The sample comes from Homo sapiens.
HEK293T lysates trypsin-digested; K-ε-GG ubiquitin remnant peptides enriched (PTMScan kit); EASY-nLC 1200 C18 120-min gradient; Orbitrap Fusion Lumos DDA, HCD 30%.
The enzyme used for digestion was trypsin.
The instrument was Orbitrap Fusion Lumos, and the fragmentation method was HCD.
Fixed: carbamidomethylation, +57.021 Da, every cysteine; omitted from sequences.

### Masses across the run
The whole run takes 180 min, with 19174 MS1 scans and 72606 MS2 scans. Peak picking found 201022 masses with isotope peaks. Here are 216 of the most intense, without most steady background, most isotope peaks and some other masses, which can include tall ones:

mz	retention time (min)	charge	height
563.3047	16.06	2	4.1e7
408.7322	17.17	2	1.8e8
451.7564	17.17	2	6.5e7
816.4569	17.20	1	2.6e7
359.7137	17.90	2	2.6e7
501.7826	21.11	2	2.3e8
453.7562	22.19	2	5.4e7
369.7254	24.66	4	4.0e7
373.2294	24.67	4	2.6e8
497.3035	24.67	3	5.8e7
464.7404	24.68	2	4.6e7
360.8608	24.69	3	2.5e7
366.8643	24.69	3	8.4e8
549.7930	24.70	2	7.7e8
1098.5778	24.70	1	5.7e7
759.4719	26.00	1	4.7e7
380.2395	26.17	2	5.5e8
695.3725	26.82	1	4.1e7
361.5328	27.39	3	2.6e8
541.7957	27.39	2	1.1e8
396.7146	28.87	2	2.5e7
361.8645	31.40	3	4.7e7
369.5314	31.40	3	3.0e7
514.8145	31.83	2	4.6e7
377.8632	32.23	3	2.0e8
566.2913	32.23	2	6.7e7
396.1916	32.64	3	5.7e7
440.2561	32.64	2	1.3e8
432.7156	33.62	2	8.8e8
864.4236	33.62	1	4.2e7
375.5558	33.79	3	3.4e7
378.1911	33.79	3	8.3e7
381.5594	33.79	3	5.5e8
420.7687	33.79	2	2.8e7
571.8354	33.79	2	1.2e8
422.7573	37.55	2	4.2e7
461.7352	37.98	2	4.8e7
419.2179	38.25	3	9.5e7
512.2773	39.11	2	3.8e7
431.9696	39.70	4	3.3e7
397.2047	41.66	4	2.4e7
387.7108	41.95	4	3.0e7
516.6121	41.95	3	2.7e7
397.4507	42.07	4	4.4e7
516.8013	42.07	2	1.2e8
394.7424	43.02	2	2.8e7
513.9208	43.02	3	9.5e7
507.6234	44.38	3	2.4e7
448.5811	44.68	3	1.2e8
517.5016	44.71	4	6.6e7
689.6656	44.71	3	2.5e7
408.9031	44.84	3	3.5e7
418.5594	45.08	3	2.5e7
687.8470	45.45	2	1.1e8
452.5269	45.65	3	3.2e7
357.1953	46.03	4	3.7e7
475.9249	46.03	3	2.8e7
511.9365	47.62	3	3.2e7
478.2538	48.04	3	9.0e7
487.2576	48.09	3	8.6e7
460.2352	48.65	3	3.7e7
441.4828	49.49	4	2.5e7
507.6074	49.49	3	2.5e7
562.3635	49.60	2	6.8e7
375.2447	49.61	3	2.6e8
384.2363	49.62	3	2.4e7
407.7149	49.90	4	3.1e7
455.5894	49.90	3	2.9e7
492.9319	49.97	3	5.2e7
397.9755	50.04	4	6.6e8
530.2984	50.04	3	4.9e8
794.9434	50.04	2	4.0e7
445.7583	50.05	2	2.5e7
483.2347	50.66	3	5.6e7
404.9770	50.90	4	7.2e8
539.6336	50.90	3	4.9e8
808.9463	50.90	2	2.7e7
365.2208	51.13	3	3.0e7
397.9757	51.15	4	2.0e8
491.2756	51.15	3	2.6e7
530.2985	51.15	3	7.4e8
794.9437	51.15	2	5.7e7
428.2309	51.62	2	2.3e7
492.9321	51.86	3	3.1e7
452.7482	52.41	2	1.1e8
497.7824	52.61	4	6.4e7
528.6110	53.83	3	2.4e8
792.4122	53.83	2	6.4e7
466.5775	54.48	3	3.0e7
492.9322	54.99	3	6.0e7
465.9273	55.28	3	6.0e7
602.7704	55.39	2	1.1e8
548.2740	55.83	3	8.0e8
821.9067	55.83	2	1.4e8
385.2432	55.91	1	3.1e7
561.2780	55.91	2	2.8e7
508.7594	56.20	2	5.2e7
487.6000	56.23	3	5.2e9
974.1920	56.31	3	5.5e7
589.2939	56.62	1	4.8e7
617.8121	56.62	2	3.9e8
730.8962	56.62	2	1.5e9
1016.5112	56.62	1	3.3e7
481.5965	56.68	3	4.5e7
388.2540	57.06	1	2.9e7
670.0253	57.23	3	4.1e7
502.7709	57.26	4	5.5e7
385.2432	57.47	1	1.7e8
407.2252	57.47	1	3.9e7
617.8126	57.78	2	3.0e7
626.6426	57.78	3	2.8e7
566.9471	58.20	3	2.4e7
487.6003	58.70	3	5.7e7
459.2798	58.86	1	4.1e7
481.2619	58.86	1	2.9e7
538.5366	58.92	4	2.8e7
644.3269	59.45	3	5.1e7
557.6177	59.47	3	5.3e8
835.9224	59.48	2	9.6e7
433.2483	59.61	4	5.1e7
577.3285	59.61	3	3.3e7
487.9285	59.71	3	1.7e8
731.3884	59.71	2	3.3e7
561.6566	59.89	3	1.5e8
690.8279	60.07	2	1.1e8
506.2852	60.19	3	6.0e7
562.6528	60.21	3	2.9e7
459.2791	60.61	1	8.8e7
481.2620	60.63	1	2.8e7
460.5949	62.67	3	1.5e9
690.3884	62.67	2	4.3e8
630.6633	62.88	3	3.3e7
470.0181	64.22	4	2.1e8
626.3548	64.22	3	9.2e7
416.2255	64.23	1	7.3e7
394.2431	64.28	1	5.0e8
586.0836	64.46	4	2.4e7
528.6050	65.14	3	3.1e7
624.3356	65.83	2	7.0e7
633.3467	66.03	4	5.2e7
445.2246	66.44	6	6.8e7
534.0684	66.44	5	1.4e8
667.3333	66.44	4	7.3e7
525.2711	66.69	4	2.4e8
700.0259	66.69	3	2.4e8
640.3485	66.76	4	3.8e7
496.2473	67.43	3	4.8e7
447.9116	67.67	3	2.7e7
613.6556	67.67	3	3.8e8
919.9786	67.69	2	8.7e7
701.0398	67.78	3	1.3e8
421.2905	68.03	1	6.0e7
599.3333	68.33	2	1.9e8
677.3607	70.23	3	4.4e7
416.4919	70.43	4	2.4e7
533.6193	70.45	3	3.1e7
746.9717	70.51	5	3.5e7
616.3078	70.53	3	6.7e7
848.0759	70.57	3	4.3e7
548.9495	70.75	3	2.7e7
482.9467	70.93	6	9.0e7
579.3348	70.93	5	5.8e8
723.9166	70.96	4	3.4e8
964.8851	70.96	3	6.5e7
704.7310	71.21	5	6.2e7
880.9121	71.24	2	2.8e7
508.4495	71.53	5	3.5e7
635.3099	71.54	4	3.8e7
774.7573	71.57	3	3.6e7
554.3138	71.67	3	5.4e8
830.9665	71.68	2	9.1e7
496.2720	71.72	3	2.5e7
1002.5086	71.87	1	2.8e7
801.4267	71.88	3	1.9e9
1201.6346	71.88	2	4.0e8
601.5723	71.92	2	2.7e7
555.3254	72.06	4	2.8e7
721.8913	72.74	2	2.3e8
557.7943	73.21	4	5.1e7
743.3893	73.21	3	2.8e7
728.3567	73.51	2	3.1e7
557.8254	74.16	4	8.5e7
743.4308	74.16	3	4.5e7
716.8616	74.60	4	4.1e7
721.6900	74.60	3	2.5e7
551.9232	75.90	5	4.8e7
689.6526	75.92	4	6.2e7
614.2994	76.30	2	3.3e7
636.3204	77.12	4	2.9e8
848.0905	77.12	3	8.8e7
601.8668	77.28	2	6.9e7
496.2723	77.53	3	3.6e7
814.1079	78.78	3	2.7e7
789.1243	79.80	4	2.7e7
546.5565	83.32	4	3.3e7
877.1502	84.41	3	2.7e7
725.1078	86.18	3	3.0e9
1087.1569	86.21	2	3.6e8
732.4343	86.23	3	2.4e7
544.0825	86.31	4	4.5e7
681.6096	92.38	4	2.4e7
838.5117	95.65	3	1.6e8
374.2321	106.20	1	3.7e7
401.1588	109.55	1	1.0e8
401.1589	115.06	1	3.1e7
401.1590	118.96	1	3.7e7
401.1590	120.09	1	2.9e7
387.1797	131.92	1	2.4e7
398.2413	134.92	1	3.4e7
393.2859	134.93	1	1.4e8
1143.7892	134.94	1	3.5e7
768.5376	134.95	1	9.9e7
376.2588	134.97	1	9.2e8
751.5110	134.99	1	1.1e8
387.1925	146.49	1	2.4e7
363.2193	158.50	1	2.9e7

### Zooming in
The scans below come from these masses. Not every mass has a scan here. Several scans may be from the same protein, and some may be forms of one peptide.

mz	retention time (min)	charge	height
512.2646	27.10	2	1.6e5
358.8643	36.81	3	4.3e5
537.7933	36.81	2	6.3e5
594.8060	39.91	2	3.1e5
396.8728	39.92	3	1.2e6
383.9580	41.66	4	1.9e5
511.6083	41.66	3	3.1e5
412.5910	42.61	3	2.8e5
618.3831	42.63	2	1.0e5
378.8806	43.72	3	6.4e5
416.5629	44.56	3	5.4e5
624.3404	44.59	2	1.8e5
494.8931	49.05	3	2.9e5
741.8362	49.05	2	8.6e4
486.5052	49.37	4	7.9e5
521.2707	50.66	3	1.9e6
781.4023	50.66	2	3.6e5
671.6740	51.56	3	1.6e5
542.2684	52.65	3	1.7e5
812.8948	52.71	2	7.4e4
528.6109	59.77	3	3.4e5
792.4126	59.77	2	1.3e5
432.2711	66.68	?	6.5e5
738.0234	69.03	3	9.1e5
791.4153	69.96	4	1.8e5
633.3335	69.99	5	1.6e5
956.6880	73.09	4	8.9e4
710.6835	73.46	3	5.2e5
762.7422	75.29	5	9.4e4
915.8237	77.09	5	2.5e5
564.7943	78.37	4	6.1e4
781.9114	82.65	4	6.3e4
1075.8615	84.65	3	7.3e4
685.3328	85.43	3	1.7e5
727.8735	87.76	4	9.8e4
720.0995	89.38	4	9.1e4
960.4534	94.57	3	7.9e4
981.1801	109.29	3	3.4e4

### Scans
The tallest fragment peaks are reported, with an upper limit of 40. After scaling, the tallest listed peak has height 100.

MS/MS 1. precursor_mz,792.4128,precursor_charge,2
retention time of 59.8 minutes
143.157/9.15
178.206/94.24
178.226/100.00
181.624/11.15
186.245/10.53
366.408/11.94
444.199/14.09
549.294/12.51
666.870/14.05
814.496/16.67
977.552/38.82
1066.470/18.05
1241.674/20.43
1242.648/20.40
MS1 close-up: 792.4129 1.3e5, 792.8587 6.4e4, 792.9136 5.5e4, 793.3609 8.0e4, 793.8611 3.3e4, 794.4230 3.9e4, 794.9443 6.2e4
Marked peaks:
m/z 814.496: y6
m/z 977.552: y7 +Y
m/z 1241.674: y9 +TY
Assignment: DVQTYYGQVLK[GG]R, highly likely, 90%

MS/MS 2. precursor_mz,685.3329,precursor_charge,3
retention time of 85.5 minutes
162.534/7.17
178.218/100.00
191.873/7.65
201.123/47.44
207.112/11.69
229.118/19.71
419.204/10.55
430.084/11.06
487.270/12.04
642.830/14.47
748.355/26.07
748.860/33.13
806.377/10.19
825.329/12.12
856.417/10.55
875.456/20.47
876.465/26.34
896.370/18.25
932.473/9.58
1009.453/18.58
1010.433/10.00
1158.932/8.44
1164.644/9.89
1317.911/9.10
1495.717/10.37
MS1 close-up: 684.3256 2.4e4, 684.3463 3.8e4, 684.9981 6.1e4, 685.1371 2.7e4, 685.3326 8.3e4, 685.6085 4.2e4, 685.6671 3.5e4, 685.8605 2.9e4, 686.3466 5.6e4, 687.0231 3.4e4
Marked peaks:
m/z 825.329: y7
m/z 896.370: y8 +A
m/z 1009.453: y9 +L
m/z 1495.717: y12 +PFK[GG]
m/z 748.355: y12(2+)
m/z 229.118: b2 +DI
m/z 201.123: a2
m/z 487.270: int. PFK[GG]
m/z 748.860: y12(2+) iso1
Assignment: DIITDPFK[GG]LAEESDSMK as its M+1 isotope, highly likely, 90%

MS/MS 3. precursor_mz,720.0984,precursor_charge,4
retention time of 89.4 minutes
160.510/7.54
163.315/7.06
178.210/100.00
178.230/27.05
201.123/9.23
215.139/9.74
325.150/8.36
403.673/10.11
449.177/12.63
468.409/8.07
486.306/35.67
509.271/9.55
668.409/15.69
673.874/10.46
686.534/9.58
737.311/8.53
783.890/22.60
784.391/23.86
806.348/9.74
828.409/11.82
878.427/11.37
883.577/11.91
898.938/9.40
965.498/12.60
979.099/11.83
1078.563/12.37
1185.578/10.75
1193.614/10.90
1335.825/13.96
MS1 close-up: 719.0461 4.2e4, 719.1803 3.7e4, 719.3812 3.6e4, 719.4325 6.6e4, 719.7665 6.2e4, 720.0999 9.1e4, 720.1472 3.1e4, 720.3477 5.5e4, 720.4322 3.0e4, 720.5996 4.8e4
Marked peaks:
m/z 965.498: y6
m/z 1078.563: y7 +I
m/z 1193.614: y8 +D
m/z 783.890: y11(2+) +PFE
m/z 828.409: y19(3+)
m/z 737.311: b6
m/z 449.177: b7(2+) +C
m/z 784.391: y11(2+) iso1
Assignment: HEQVENCLLTSPFEDIFK[GG]QCLR, highly likely, 90%

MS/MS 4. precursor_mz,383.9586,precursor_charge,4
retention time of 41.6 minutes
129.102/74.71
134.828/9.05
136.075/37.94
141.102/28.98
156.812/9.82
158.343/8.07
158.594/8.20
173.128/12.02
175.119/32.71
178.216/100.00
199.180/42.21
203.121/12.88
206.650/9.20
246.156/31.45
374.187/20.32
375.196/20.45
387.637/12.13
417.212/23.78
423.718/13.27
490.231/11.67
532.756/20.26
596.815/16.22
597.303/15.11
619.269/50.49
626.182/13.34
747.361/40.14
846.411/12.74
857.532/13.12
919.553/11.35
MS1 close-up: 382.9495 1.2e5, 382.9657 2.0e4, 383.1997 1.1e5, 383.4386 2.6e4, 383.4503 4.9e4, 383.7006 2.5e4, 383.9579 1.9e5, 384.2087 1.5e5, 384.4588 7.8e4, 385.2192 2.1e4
Marked peaks:
m/z 175.119: y1 +R
m/z 246.156: y2 +A
m/z 375.196: y3 +E
m/z 490.231: y4 +D
m/z 619.269: y5 +E
m/z 747.361: y6 +K
m/z 374.187: y6(2+)
m/z 423.718: y7(2+) +V
m/z 532.756: y9(2+) +SM
m/z 199.180: a2
Assignment: LIK[GG]SMVKEDEAR, almost certain, 99%

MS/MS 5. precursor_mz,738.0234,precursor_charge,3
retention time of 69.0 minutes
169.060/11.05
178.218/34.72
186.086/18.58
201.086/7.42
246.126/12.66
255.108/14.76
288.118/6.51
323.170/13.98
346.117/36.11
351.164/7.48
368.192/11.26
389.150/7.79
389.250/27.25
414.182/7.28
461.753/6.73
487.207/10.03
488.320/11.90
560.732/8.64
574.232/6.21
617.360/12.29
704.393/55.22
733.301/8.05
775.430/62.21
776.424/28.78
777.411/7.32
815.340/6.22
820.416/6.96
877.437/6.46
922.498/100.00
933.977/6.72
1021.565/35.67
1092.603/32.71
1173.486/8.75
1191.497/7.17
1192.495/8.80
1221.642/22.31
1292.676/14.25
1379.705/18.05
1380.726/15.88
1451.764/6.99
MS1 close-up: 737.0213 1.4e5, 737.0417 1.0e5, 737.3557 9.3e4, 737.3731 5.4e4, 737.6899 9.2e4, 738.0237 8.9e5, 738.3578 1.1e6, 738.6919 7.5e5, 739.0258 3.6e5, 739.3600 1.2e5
Marked peaks:
m/z 389.250: y2 +K[GG]K
m/z 488.320: y3 +V
m/z 617.360: y4 +E
m/z 704.393: y5 +S
m/z 775.430: y6 +A
m/z 922.498: y7 +F
m/z 461.753: y7(2+)
m/z 1021.565: y8 +V
m/z 1092.603: y9 +A
m/z 1221.642: y10 +E
m/z 1292.676: y11 +A
m/z 1379.705: y12 +S
m/z 877.437: y16(2+)
m/z 933.977: y17(2+) +I
m/z 186.086: b2 +AN
m/z 346.117: b3 +C
m/z 574.232: b5 +ID
m/z 1191.497: b12
m/z 169.060: b2-NH3
m/z 815.340: b8-H2O
m/z 1173.486: b12-H2O
m/z 201.086: int. AE
m/z 288.118: int. SAE
m/z 389.150: int. CID
m/z 1192.495: b12 iso1
Assignment: ANCIDSTASAEAVFASEVK[GG]K, almost certain, 99%

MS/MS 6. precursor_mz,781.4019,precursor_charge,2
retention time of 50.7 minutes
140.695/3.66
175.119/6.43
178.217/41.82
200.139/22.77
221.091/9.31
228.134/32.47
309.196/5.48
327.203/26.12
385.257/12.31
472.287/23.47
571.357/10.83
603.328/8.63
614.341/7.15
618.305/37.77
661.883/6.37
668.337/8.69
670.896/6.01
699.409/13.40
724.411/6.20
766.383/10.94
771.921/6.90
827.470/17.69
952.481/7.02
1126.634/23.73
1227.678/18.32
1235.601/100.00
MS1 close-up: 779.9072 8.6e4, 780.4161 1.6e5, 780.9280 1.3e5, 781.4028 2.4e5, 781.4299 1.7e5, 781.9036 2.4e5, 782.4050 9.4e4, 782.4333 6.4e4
Marked peaks:
m/z 175.119: y1 +R
m/z 603.328: y4 +GEK[GG]
m/z 766.383: y5 +Y
m/z 952.481: y7 +SV
m/z 1235.601: y10 +PGE
m/z 618.305: y10(2+)
m/z 228.134: b2 +NL
m/z 327.203: b3 +V
m/z 309.196: b3-H2O
m/z 200.139: a2
m/z 221.091: int. YG
Assignment: NLVPGESVYGEK[GG]R, almost certain, 99%

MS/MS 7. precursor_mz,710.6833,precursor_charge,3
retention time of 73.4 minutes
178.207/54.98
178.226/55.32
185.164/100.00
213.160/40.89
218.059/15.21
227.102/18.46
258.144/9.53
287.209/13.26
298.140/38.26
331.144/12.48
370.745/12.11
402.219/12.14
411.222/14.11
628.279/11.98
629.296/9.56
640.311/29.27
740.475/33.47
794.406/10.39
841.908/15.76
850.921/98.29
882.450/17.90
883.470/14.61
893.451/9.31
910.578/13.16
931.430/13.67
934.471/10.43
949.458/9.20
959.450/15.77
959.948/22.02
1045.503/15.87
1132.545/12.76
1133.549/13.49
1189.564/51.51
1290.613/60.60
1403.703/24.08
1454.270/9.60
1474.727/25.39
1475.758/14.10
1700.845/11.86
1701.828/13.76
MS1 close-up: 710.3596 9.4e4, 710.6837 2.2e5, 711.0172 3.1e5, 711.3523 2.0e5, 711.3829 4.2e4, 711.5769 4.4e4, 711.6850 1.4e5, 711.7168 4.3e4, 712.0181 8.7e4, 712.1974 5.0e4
Marked peaks:
m/z 640.311: y5
m/z 882.450: y6 +K[GG]
m/z 1045.503: y7 +Y
m/z 1132.545: y8 +S
m/z 1189.564: y9 +G
m/z 1290.613: y10 +T
m/z 1403.703: y11 +L
m/z 1474.727: y12 +A
m/z 1700.845: y14 +PE
m/z 850.921: y14(2+)
m/z 959.450: y16(2+) +GC
m/z 213.160: b2 +VL
m/z 258.144: y2-NH3
m/z 841.908: y14-H2O(2+)
m/z 185.164: a2
m/z 218.059: int. GC
m/z 227.102: int. PE
m/z 298.140: int. PEA
m/z 331.144: int. LGC
m/z 411.222: int. PEAL
m/z 959.948: y16(2+) iso1
m/z 1133.549: y8 iso1
Assignment: VLGCPEALTGSYK[GG]SMFQK, almost certain, 99%

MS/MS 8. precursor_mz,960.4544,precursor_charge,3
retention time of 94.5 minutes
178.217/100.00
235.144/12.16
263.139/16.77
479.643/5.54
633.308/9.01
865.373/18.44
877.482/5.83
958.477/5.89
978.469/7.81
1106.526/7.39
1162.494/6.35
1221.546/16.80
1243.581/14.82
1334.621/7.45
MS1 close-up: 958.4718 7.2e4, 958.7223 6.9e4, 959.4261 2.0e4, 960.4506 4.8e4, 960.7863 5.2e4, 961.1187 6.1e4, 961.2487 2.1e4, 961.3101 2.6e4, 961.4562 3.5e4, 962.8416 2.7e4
Marked peaks:
m/z 865.373: y7
m/z 978.469: y8 +I
m/z 1106.526: y9 +Q
m/z 1221.546: y10 +D
m/z 1334.621: y11 +I
m/z 1243.581: y19(2+)
m/z 263.139: b2 +VY
m/z 235.144: a2
m/z 633.308: int. PCLYV
Assignment: VYMPCLYVYNK[GG]IDQISMEEVDR, highly likely, 90%

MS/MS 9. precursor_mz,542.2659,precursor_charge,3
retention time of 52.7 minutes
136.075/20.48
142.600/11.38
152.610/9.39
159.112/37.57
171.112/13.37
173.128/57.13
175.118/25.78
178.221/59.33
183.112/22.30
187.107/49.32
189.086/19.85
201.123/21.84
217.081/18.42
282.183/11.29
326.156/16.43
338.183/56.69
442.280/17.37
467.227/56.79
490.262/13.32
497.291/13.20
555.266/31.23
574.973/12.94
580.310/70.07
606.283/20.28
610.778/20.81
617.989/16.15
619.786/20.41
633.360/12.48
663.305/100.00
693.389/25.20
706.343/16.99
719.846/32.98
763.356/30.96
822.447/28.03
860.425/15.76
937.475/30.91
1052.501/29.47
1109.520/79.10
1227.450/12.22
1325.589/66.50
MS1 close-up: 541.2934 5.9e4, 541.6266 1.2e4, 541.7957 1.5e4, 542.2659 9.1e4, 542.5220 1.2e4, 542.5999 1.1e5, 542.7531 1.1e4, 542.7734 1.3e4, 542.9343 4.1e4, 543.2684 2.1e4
Marked peaks:
m/z 175.118: y1 +R
m/z 338.183: y2 +Y
m/z 467.227: y3 +E
m/z 580.310: y4 +I
m/z 822.447: y5 +K[GG]
m/z 937.475: y6 +D
m/z 1052.501: y7 +D
m/z 1109.520: y8 +G
m/z 555.266: y8(2+)
m/z 619.786: y9(2+) +E
m/z 1325.589: y10 +S
m/z 663.305: y10(2+)
m/z 719.846: y11(2+) +I
m/z 763.356: y12(2+) +S
m/z 187.107: b2 +VS
m/z 610.778: y9-H2O(2+)
m/z 282.183: b3-H2O
m/z 159.112: a2
m/z 173.128: int. SI-CO
m/z 183.112: int. SI-H2O
m/z 189.086: int. SE-CO
m/z 201.123: int. SI
m/z 217.081: int. SE
m/z 136.075: imm(Y)
Assignment: VSISEGDDK[GG]IEYR, almost certain, 99%

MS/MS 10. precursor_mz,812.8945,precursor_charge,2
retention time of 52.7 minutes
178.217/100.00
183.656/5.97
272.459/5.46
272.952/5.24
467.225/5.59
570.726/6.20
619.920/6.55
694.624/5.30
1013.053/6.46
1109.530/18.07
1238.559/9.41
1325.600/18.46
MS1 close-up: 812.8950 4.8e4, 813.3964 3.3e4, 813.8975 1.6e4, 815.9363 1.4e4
The same neutral mass as scan 9, at another charge and at about the same time. Shared peaks include scan 9's y3, y8 and y10.
Marked peaks:
m/z 467.225: y3 +EYR
m/z 1109.530: y8
m/z 1238.559: y9 +E
m/z 1325.600: y10 +S
Assignment: VSISEGDDK[GG]IEYR, highly likely, 90%

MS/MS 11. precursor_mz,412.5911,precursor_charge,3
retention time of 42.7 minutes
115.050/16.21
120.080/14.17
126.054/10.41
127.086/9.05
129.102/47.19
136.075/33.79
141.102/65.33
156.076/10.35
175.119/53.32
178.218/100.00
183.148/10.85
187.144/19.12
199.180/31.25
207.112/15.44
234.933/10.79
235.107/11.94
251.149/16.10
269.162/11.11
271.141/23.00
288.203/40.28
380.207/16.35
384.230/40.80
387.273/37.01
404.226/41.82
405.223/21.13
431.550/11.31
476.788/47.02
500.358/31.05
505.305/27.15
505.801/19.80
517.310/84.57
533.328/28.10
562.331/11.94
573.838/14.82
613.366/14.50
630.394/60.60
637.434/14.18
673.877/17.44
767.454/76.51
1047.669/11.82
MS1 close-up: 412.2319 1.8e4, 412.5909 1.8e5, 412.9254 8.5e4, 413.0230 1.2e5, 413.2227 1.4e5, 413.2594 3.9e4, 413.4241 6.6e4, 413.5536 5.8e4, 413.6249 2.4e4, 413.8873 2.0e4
Marked peaks:
m/z 175.119: y1 +R
m/z 404.226: y3 +TQ
m/z 517.310: y4 +L
m/z 630.394: y5 +I
m/z 767.454: y6 +H
m/z 384.230: y6(2+)
m/z 613.366: y5-NH3
m/z 199.180: a2
Assignment: ILK[GG]HILTQR, almost certain, 99%

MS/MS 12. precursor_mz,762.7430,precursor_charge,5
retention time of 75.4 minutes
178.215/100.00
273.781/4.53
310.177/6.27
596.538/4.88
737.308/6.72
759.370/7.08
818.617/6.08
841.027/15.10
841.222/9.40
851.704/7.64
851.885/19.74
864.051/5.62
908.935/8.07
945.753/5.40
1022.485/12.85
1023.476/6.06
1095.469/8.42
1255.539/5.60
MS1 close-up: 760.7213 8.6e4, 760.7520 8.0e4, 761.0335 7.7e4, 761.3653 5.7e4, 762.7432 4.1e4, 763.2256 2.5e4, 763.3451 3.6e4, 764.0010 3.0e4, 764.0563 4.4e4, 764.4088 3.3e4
Marked peaks:
m/z 1095.469: y9
m/z 1255.539: y10 +C
m/z 737.308: y12(2+) +AF
m/z 851.885: b15(2+)
m/z 1022.485: b18(2+) +LLD
Assignment: RLDCAACGERPTVTDLLDYEAFCGSSATDK[GG]CR as its M+1 isotope, about even, 60%

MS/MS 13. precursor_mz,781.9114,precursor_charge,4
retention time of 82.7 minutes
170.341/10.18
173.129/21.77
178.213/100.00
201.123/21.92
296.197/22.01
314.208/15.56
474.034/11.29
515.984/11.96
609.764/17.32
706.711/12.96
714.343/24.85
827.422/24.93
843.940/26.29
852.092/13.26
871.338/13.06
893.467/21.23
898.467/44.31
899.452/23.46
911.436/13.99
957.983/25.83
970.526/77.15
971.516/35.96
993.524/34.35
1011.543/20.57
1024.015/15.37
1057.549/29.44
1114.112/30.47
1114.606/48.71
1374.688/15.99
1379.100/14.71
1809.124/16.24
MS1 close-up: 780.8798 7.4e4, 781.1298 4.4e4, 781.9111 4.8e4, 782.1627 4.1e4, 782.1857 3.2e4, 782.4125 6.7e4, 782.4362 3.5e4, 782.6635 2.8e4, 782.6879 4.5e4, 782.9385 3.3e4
Marked peaks:
m/z 843.940: y13(2+)
m/z 893.467: y14(2+) +V
m/z 957.983: y15(2+) +E
m/z 993.524: y16(2+) +A
m/z 1057.549: y17(2+) +Q
m/z 714.343: b6
m/z 827.422: b7 +L
m/z 898.467: b8 +A
m/z 1011.543: b9 +L
Assignment: [Acetyl]-ASREEVLALQAEVAQREEELNSLK[GG]QK, more likely than not, 80% or [Acetyl]-ASREEVLALQAEVAQREEELNSLKQK[GG], less likely, 10%
The site of the modification is ambiguous.

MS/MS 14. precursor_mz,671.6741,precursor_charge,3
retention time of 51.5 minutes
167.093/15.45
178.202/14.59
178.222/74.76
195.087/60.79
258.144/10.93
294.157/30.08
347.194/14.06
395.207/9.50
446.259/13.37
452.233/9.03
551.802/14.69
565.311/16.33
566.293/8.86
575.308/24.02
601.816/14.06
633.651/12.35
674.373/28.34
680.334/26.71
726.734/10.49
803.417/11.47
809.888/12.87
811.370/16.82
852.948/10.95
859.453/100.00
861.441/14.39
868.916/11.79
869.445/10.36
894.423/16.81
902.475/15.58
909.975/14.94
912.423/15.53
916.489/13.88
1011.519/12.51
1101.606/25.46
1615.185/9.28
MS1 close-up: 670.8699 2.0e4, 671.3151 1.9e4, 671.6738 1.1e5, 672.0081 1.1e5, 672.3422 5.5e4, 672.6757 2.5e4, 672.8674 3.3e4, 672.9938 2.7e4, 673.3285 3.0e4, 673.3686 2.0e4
Marked peaks:
m/z 347.194: y3 +AEK
m/z 446.259: y4 +V
m/z 575.308: y5 +E
m/z 674.373: y6 +V
m/z 859.453: y8 +GQ
m/z 1101.606: y9 +K[GG]
m/z 601.816: y10(2+) +T
m/z 909.975: y16(2+)
m/z 195.087: b2 +GH
m/z 294.157: b3 +V
m/z 395.207: b4 +T
m/z 452.233: b5 +G
m/z 565.311: b6 +I
m/z 680.334: b7 +D
m/z 811.370: b8 +M
m/z 912.423: b9 +T
m/z 869.445: b16(2+)
m/z 258.144: y2-H2O
m/z 894.423: b9-H2O
m/z 167.093: a2
Assignment: GHVTGIDMTK[GG]GQVEVAEK, almost certain, 99%

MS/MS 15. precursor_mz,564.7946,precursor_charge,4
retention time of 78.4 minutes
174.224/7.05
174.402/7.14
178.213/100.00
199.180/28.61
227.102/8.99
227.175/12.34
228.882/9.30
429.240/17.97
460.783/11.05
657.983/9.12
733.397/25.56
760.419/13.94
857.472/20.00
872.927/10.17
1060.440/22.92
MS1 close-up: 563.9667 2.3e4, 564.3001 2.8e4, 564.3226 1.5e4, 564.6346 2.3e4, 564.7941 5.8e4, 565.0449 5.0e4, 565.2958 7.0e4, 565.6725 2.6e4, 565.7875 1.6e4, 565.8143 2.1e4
Marked peaks:
m/z 760.419: y5
m/z 857.472: y6 +P
m/z 429.240: y6(2+)
m/z 227.175: b2 +II
m/z 199.180: a2
Assignment: IISEEHWYLDLPELK[GG]EK, about even, 55% or IISEEHWYLDLPELKEK[GG], less likely, 5%
The site of the modification is ambiguous.

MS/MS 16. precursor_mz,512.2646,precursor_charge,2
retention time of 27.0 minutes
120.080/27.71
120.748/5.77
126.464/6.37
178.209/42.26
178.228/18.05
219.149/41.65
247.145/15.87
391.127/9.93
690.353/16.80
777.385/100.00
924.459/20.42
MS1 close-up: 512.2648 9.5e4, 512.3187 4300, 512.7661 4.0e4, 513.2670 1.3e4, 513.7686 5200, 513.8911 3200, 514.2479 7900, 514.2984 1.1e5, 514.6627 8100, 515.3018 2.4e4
Marked peaks:
m/z 690.353: y5
m/z 777.385: y6 +S
m/z 924.459: y7 +F
m/z 247.145: b2 +VF
m/z 219.149: a2
m/z 120.080: imm(F)
Assignment: VFSGK[GG]SER, highly likely, 90%

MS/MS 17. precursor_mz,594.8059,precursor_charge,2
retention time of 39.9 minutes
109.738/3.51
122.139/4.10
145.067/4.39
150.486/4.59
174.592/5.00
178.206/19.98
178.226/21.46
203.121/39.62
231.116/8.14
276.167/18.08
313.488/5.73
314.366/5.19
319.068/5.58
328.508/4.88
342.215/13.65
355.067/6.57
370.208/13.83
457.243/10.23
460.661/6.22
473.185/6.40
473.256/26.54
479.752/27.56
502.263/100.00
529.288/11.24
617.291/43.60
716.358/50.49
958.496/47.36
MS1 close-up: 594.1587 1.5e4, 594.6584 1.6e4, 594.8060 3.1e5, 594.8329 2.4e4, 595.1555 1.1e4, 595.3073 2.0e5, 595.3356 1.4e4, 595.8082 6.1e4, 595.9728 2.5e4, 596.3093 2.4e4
Marked peaks:
m/z 276.167: y2 +TR
m/z 502.263: y4 +PE
m/z 617.291: y5 +D
m/z 716.358: y6 +V
m/z 958.496: y7 +K[GG]
m/z 479.752: y7(2+)
m/z 529.288: y8(2+) +V
m/z 231.116: b2 +MV
m/z 473.256: b3 +K[GG]
m/z 203.121: a2
m/z 342.215: int. VK[GG]
m/z 457.243: int. K[GG]VD
Assignment: MVK[GG]VDPETR, almost certain, 99%

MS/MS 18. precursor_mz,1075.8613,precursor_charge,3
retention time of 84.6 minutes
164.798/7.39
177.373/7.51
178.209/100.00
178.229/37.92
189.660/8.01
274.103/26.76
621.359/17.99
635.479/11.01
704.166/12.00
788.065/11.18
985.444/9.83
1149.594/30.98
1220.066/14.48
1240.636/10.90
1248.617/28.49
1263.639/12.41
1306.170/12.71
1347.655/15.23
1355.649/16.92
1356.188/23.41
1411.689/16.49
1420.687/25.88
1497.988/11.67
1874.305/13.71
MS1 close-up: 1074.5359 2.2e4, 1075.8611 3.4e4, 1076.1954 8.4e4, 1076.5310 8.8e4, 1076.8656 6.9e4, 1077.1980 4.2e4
Marked peaks:
m/z 621.359: y5
m/z 1149.594: y10
m/z 1263.639: y11 +N
m/z 1248.617: y20(2+)
m/z 274.103: b3 +SDA
m/z 1411.689: y23-NH3(2+)
Assignment: SDALETLGFLNHYQMK[GG]NPNGPYPYTLK, about even, 60%

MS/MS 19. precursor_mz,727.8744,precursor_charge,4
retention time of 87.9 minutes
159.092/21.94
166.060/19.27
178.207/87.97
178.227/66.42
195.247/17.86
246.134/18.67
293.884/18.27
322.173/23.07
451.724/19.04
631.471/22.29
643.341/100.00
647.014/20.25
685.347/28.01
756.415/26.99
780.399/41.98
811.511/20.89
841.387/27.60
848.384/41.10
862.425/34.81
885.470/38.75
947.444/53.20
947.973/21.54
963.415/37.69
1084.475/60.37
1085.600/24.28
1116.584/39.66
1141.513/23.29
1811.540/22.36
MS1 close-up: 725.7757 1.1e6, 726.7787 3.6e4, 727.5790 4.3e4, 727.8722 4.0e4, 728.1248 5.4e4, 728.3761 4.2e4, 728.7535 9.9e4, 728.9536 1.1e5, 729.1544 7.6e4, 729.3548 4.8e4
Marked peaks:
m/z 643.341: y5
m/z 322.173: y5(2+)
m/z 756.415: y6 +L
m/z 885.470: y7 +E
m/z 1085.600: y9 +SL
m/z 780.399: b13(2+)
m/z 947.444: b16-NH3(2+)
Assignment: VLK[GG]HGGELYFSDVYTSLELPEEIR, about even, 60%

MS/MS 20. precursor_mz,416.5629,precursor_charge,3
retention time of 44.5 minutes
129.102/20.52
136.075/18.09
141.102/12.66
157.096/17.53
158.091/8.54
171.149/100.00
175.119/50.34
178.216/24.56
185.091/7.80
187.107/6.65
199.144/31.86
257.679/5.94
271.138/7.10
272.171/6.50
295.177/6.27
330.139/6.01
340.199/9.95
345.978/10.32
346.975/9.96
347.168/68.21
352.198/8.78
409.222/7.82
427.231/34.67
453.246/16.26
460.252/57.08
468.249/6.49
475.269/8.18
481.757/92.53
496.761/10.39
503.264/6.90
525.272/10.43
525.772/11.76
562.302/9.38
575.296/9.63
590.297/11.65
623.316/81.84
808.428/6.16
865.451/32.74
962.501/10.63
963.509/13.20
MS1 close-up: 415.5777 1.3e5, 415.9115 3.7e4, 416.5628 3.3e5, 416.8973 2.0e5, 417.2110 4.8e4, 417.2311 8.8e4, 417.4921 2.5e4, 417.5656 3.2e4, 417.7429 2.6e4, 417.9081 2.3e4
Marked peaks:
m/z 175.119: y1 +R
m/z 347.168: y3 +GD
m/z 460.252: y4 +L
m/z 623.316: y5 +Y
m/z 865.451: y6 +K[GG]
m/z 962.501: y7 +P
m/z 481.757: y7(2+)
m/z 525.272: y8(2+) +S
m/z 199.144: b2 +VV
m/z 158.091: y1-NH3
m/z 330.139: y3-NH3
m/z 171.149: a2
m/z 157.096: int. SP-CO
m/z 185.091: int. SP
m/z 187.107: int. VS
m/z 340.199: int. PK[GG]
m/z 409.222: int. SPK[GG]-H2O
m/z 427.231: int. SPK[GG]
m/z 503.264: int. PK[GG]Y
m/z 590.297: int. SPK[GG]Y
m/z 136.075: imm(Y)
m/z 525.772: y8(2+) iso1
Assignment: VVSPK[GG]YLGDR, almost certain, 99%

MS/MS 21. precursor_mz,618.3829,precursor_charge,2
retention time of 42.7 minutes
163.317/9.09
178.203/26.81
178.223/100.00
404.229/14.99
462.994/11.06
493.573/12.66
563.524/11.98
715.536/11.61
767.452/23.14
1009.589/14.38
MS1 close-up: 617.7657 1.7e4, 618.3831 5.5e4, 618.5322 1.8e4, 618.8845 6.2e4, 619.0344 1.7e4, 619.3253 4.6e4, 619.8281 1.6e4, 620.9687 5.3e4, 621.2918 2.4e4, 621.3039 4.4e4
Marked peaks:
m/z 404.229: y3 +TQR
m/z 767.452: y6 +HIL
m/z 1009.589: y7 +K[GG]
Assignment: ILK[GG]HILTQR, highly likely, 90%

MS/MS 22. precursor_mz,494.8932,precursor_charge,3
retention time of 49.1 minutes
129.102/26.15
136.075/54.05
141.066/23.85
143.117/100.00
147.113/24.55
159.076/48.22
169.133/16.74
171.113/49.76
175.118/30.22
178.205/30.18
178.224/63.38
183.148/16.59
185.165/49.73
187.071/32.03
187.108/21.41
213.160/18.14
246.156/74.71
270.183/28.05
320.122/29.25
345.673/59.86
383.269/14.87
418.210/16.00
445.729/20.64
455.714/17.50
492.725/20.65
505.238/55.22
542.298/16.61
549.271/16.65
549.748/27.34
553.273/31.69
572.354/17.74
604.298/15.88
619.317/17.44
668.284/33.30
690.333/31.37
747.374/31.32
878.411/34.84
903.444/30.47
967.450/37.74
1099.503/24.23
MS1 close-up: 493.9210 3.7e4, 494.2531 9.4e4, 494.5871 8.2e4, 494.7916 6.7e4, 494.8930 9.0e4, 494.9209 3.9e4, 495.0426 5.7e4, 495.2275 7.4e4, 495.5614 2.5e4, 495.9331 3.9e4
Marked peaks:
m/z 175.118: y1 +R
m/z 246.156: y2 +A
m/z 418.210: y4 +GD
m/z 505.238: y5 +S
m/z 747.374: y6 +K[GG]
m/z 878.411: y7 +M
m/z 187.071: b2 +GE
m/z 159.076: a2
m/z 320.122: int. GFD
Assignment: GEGFDVMK[GG]SGDAR, almost certain, 99%

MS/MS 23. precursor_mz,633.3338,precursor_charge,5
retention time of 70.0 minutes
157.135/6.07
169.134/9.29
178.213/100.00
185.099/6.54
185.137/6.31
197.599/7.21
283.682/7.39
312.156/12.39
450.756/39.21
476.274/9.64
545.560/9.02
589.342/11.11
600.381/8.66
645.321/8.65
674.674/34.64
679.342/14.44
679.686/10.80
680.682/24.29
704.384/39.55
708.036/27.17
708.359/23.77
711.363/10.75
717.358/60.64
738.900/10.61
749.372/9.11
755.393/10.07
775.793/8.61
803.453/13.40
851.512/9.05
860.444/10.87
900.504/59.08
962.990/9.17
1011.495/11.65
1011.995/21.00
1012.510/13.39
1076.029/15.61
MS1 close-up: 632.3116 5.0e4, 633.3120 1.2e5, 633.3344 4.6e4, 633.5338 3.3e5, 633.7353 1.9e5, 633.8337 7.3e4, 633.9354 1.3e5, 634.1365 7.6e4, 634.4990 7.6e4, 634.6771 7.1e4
Marked peaks:
m/z 476.274: y4
m/z 704.384: y6 +DL
m/z 803.453: y7 +V
m/z 900.504: y8 +P
m/z 450.756: y8(2+)
m/z 860.444: b14(2+)
m/z 674.674: b18(3+)
m/z 717.358: b19(3+) +Q
m/z 312.156: int. PVD
Assignment: LNNK[GG]SVILEGDREHSSGAQIPVDLSELK, highly likely, 90%

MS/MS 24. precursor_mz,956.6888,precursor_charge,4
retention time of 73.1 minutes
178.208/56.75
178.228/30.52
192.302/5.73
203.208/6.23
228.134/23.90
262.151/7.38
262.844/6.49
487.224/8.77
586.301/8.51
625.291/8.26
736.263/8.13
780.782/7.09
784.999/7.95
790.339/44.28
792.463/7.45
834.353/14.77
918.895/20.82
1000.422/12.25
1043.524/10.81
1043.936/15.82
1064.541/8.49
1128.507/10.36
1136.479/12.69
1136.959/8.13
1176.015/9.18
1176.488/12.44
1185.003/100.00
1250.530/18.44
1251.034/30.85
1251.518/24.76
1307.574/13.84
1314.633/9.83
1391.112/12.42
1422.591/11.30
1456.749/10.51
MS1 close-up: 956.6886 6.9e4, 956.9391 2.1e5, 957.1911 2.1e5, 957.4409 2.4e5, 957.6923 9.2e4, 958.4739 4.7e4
Marked peaks:
m/z 262.151: y2 +SR
m/z 625.291: y5 +FSE
m/z 1422.591: y12
m/z 918.895: y16(2+)
m/z 1000.422: y17(2+) +Y
m/z 1043.936: y18(2+) +S
m/z 1136.479: y20(2+) +GQ
m/z 1185.003: y21(2+) +P
m/z 790.339: y21(3+)
m/z 1250.530: y22(2+) +M
m/z 1391.112: y25(2+) +PAI
m/z 228.134: b2 +LN
m/z 586.301: b5 +VCV
m/z 1043.524: b8 +SK[GG]Q
m/z 1176.015: y21-H2O(2+)
m/z 1176.488: y21-NH3(2+)
m/z 1251.034: y22(2+) iso1
Assignment: LNVCVSK[GG]QPAIMPGQSYGLEDGSCSYKDFSESR, highly likely, 90%

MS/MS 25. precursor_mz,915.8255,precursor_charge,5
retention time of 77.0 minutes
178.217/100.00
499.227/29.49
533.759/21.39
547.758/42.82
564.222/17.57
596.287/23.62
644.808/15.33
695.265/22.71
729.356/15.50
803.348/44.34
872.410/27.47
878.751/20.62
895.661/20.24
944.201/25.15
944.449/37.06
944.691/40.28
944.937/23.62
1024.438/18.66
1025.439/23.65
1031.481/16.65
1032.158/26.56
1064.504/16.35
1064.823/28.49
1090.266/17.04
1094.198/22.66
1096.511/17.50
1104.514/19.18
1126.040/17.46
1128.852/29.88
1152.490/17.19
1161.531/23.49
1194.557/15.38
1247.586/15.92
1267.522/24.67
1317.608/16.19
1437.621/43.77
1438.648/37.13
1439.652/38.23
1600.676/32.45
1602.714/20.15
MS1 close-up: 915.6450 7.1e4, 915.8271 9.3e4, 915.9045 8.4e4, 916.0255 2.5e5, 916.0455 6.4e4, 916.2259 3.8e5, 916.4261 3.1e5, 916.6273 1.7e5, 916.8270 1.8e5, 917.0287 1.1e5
Marked peaks:
m/z 564.222: y4
m/z 695.265: y5 +M
m/z 1024.438: y7 +SK[GG]
m/z 1152.490: y8 +Q
m/z 1267.522: y9 +D
m/z 1437.621: y11 +GL
m/z 1600.676: y12 +Y
m/z 1096.511: y28(3+)
m/z 1128.852: y29(3+) +P
m/z 803.348: b7
m/z 499.227: b9(2+) +PP
m/z 547.758: b10(2+) +P
m/z 596.287: b11(2+) +P
m/z 644.808: b12(2+) +P
m/z 1025.439: y7 iso1
Assignment: YGPQYGHPPPPPPPPEYGPHADSPVLMVYGLDQSK[GG]MNCDR, highly likely, 90%

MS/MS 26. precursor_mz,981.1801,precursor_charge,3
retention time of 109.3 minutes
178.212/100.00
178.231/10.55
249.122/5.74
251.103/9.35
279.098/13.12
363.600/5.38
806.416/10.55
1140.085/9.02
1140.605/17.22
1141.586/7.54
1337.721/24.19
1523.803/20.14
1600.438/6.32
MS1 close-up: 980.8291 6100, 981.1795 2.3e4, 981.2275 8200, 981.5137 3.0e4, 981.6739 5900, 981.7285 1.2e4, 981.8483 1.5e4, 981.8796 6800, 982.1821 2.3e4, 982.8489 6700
Marked peaks:
m/z 1337.721: y10
m/z 1523.803: y11 +W
m/z 1140.085: y18(2+)
m/z 279.098: b2 +DY
m/z 251.103: a2
Assignment: DYIASLPFQVANVWPTK[GG]YGLLFER, about even, 60%

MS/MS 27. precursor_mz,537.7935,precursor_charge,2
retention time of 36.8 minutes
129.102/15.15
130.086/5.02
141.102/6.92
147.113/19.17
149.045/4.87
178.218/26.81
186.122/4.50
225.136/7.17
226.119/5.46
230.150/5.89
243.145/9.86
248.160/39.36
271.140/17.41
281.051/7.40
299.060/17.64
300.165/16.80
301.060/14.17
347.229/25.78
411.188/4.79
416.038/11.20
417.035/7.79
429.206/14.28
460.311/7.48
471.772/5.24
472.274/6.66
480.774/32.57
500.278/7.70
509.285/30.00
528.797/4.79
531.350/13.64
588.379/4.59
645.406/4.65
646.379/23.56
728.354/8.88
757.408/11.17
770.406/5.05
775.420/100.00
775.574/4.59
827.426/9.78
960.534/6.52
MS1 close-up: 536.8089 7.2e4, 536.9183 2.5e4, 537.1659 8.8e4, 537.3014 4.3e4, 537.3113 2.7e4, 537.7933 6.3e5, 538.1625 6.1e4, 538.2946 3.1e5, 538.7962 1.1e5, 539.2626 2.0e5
Marked peaks:
m/z 147.113: y1 +K
m/z 248.160: y2 +T
m/z 347.229: y3 +V
m/z 460.311: y4 +L
m/z 531.350: y5 +A
m/z 646.379: y6 +D
m/z 775.420: y7 +E
m/z 509.285: y8(2+) +K[GG]
m/z 300.165: b2 +GK[GG]
m/z 429.206: b3 +E
m/z 728.354: b6 +DAL
m/z 827.426: b7 +V
m/z 129.102: y1-H2O
m/z 130.086: y1-NH3
m/z 230.150: y2-H2O
m/z 757.408: y7-H2O
m/z 500.278: y8-H2O(2+)
Assignment: GK[GG]EDALVTK, almost certain, 99%

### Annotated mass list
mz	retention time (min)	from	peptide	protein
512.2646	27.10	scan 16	VFSGK[GG]SER	HNRNPL
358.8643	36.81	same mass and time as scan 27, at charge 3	GK[GG]EDALVTK	FBL
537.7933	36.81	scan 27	GK[GG]EDALVTK	FBL
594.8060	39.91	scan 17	MVK[GG]VDPETR	WDR6
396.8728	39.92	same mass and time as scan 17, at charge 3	MVK[GG]VDPETR	WDR6
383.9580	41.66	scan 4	LIK[GG]SMVKEDEAR	GGA3
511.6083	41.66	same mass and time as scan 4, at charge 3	LIK[GG]SMVKEDEAR	GGA3
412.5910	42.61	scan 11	ILK[GG]HILTQR	POLA2
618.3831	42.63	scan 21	ILK[GG]HILTQR	POLA2
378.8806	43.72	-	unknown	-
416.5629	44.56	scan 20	VVSPK[GG]YLGDR	GGA3
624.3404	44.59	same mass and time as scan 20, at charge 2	VVSPK[GG]YLGDR	GGA3
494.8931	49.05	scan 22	GEGFDVMK[GG]SGDAR	DRG2
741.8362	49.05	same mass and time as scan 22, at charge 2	GEGFDVMK[GG]SGDAR	DRG2
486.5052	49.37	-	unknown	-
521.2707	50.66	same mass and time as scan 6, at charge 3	NLVPGESVYGEK[GG]R	FBL
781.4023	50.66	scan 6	NLVPGESVYGEK[GG]R	FBL
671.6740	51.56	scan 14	GHVTGIDMTK[GG]GQVEVAEK	AS3MT
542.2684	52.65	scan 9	VSISEGDDK[GG]IEYR	FBL
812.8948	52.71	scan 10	VSISEGDDK[GG]IEYR	FBL
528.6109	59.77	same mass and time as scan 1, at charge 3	DVQTYYGQVLK[GG]R	AS3MT
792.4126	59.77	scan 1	DVQTYYGQVLK[GG]R	AS3MT
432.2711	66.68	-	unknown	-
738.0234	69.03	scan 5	ANCIDSTASAEAVFASEVK[GG]K	FBL
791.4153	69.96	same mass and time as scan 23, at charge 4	LNNK[GG]SVILEGDREHSSGAQIPVDLSELK	POLA2
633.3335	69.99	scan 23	LNNK[GG]SVILEGDREHSSGAQIPVDLSELK	POLA2
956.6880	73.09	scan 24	LNVCVSK[GG]QPAIMPGQSYGLEDGSCSYKDFSESR	HNRNPL
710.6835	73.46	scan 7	VLGCPEALTGSYK[GG]SMFQK	POLA2
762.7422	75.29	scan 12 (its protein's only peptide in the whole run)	RLDCAACGERPTVTDLLDYEAFCGSSATDK[GG]CR as its M+1 isotope (uncertain)	MOCS3, if the peptide is right (rests on one peptide)
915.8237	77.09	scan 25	YGPQYGHPPPPPPPPEYGPHADSPVLMVYGLDQSK[GG]MNCDR	HNRNPL
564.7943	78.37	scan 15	IISEEHWYLDLPELK[GG]EK (uncertain)	MPHOSPH6, if the peptide is right
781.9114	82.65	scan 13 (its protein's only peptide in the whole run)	[Acetyl]-ASREEVLALQAEVAQREEELNSLK[GG]QK (site uncertain)	MOCS3 (rests on one peptide)
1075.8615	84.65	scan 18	SDALETLGFLNHYQMK[GG]NPNGPYPYTLK (uncertain)	HNRNPL, if the peptide is right
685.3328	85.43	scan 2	DIITDPFK[GG]LAEESDSMK as its M+1 isotope	AS3MT
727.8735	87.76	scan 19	VLK[GG]HGGELYFSDVYTSLELPEEIR (uncertain)	AS3MT, if the peptide is right
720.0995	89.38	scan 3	HEQVENCLLTSPFEDIFK[GG]QCLR	POLA2
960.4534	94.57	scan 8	VYMPCLYVYNK[GG]IDQISMEEVDR	DRG2
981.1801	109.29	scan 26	DYIASLPFQVANVWPTK[GG]YGLLFER (uncertain)	ANAPC1, if the peptide is right

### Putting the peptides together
- Scans 1, 2 and 14: 3 peptides of Arsenite methyltransferase (AS3MT, Q9HBK9). These scans cover residues 12-23, 96-113 and 341-357 of its 375 residues. Scan 19 may belong here too.
- Scans 3, 7, 11, 21 and 23: 4 peptides of DNA polymerase alpha subunit B (POLA2, Q14181). These scans cover residues 195-212, 265-292, 386-407 and 498-506 of its 598 residues.
- Scans 4 and 20: 2 peptides of ADP-ribosylation factor-binding protein GGA3 (GGA3, Q9NZ52). These scans cover residues 96-105 and 196-207 of its 723 residues.
- Scans 5, 6, 9, 10 and 27: 4 peptides of rRNA 2'-O-methyltransferase fibrillarin (FBL, P22087). These scans cover residues 101-135 and 266-285 of its 321 residues.
- Scans 8 and 22: 2 peptides of Developmentally-regulated GTP-binding protein 2 (DRG2, P55039). These scans cover residues 52-64 and 237-258 of its 364 residues.
- Scans 16, 24 and 25: 3 peptides of Heterogeneous nuclear ribonucleoprotein L (HNRNPL, P14866). These scans cover residues 359-398, 449-481 and 534-541 of its 589 residues. Scan 18 may belong here too.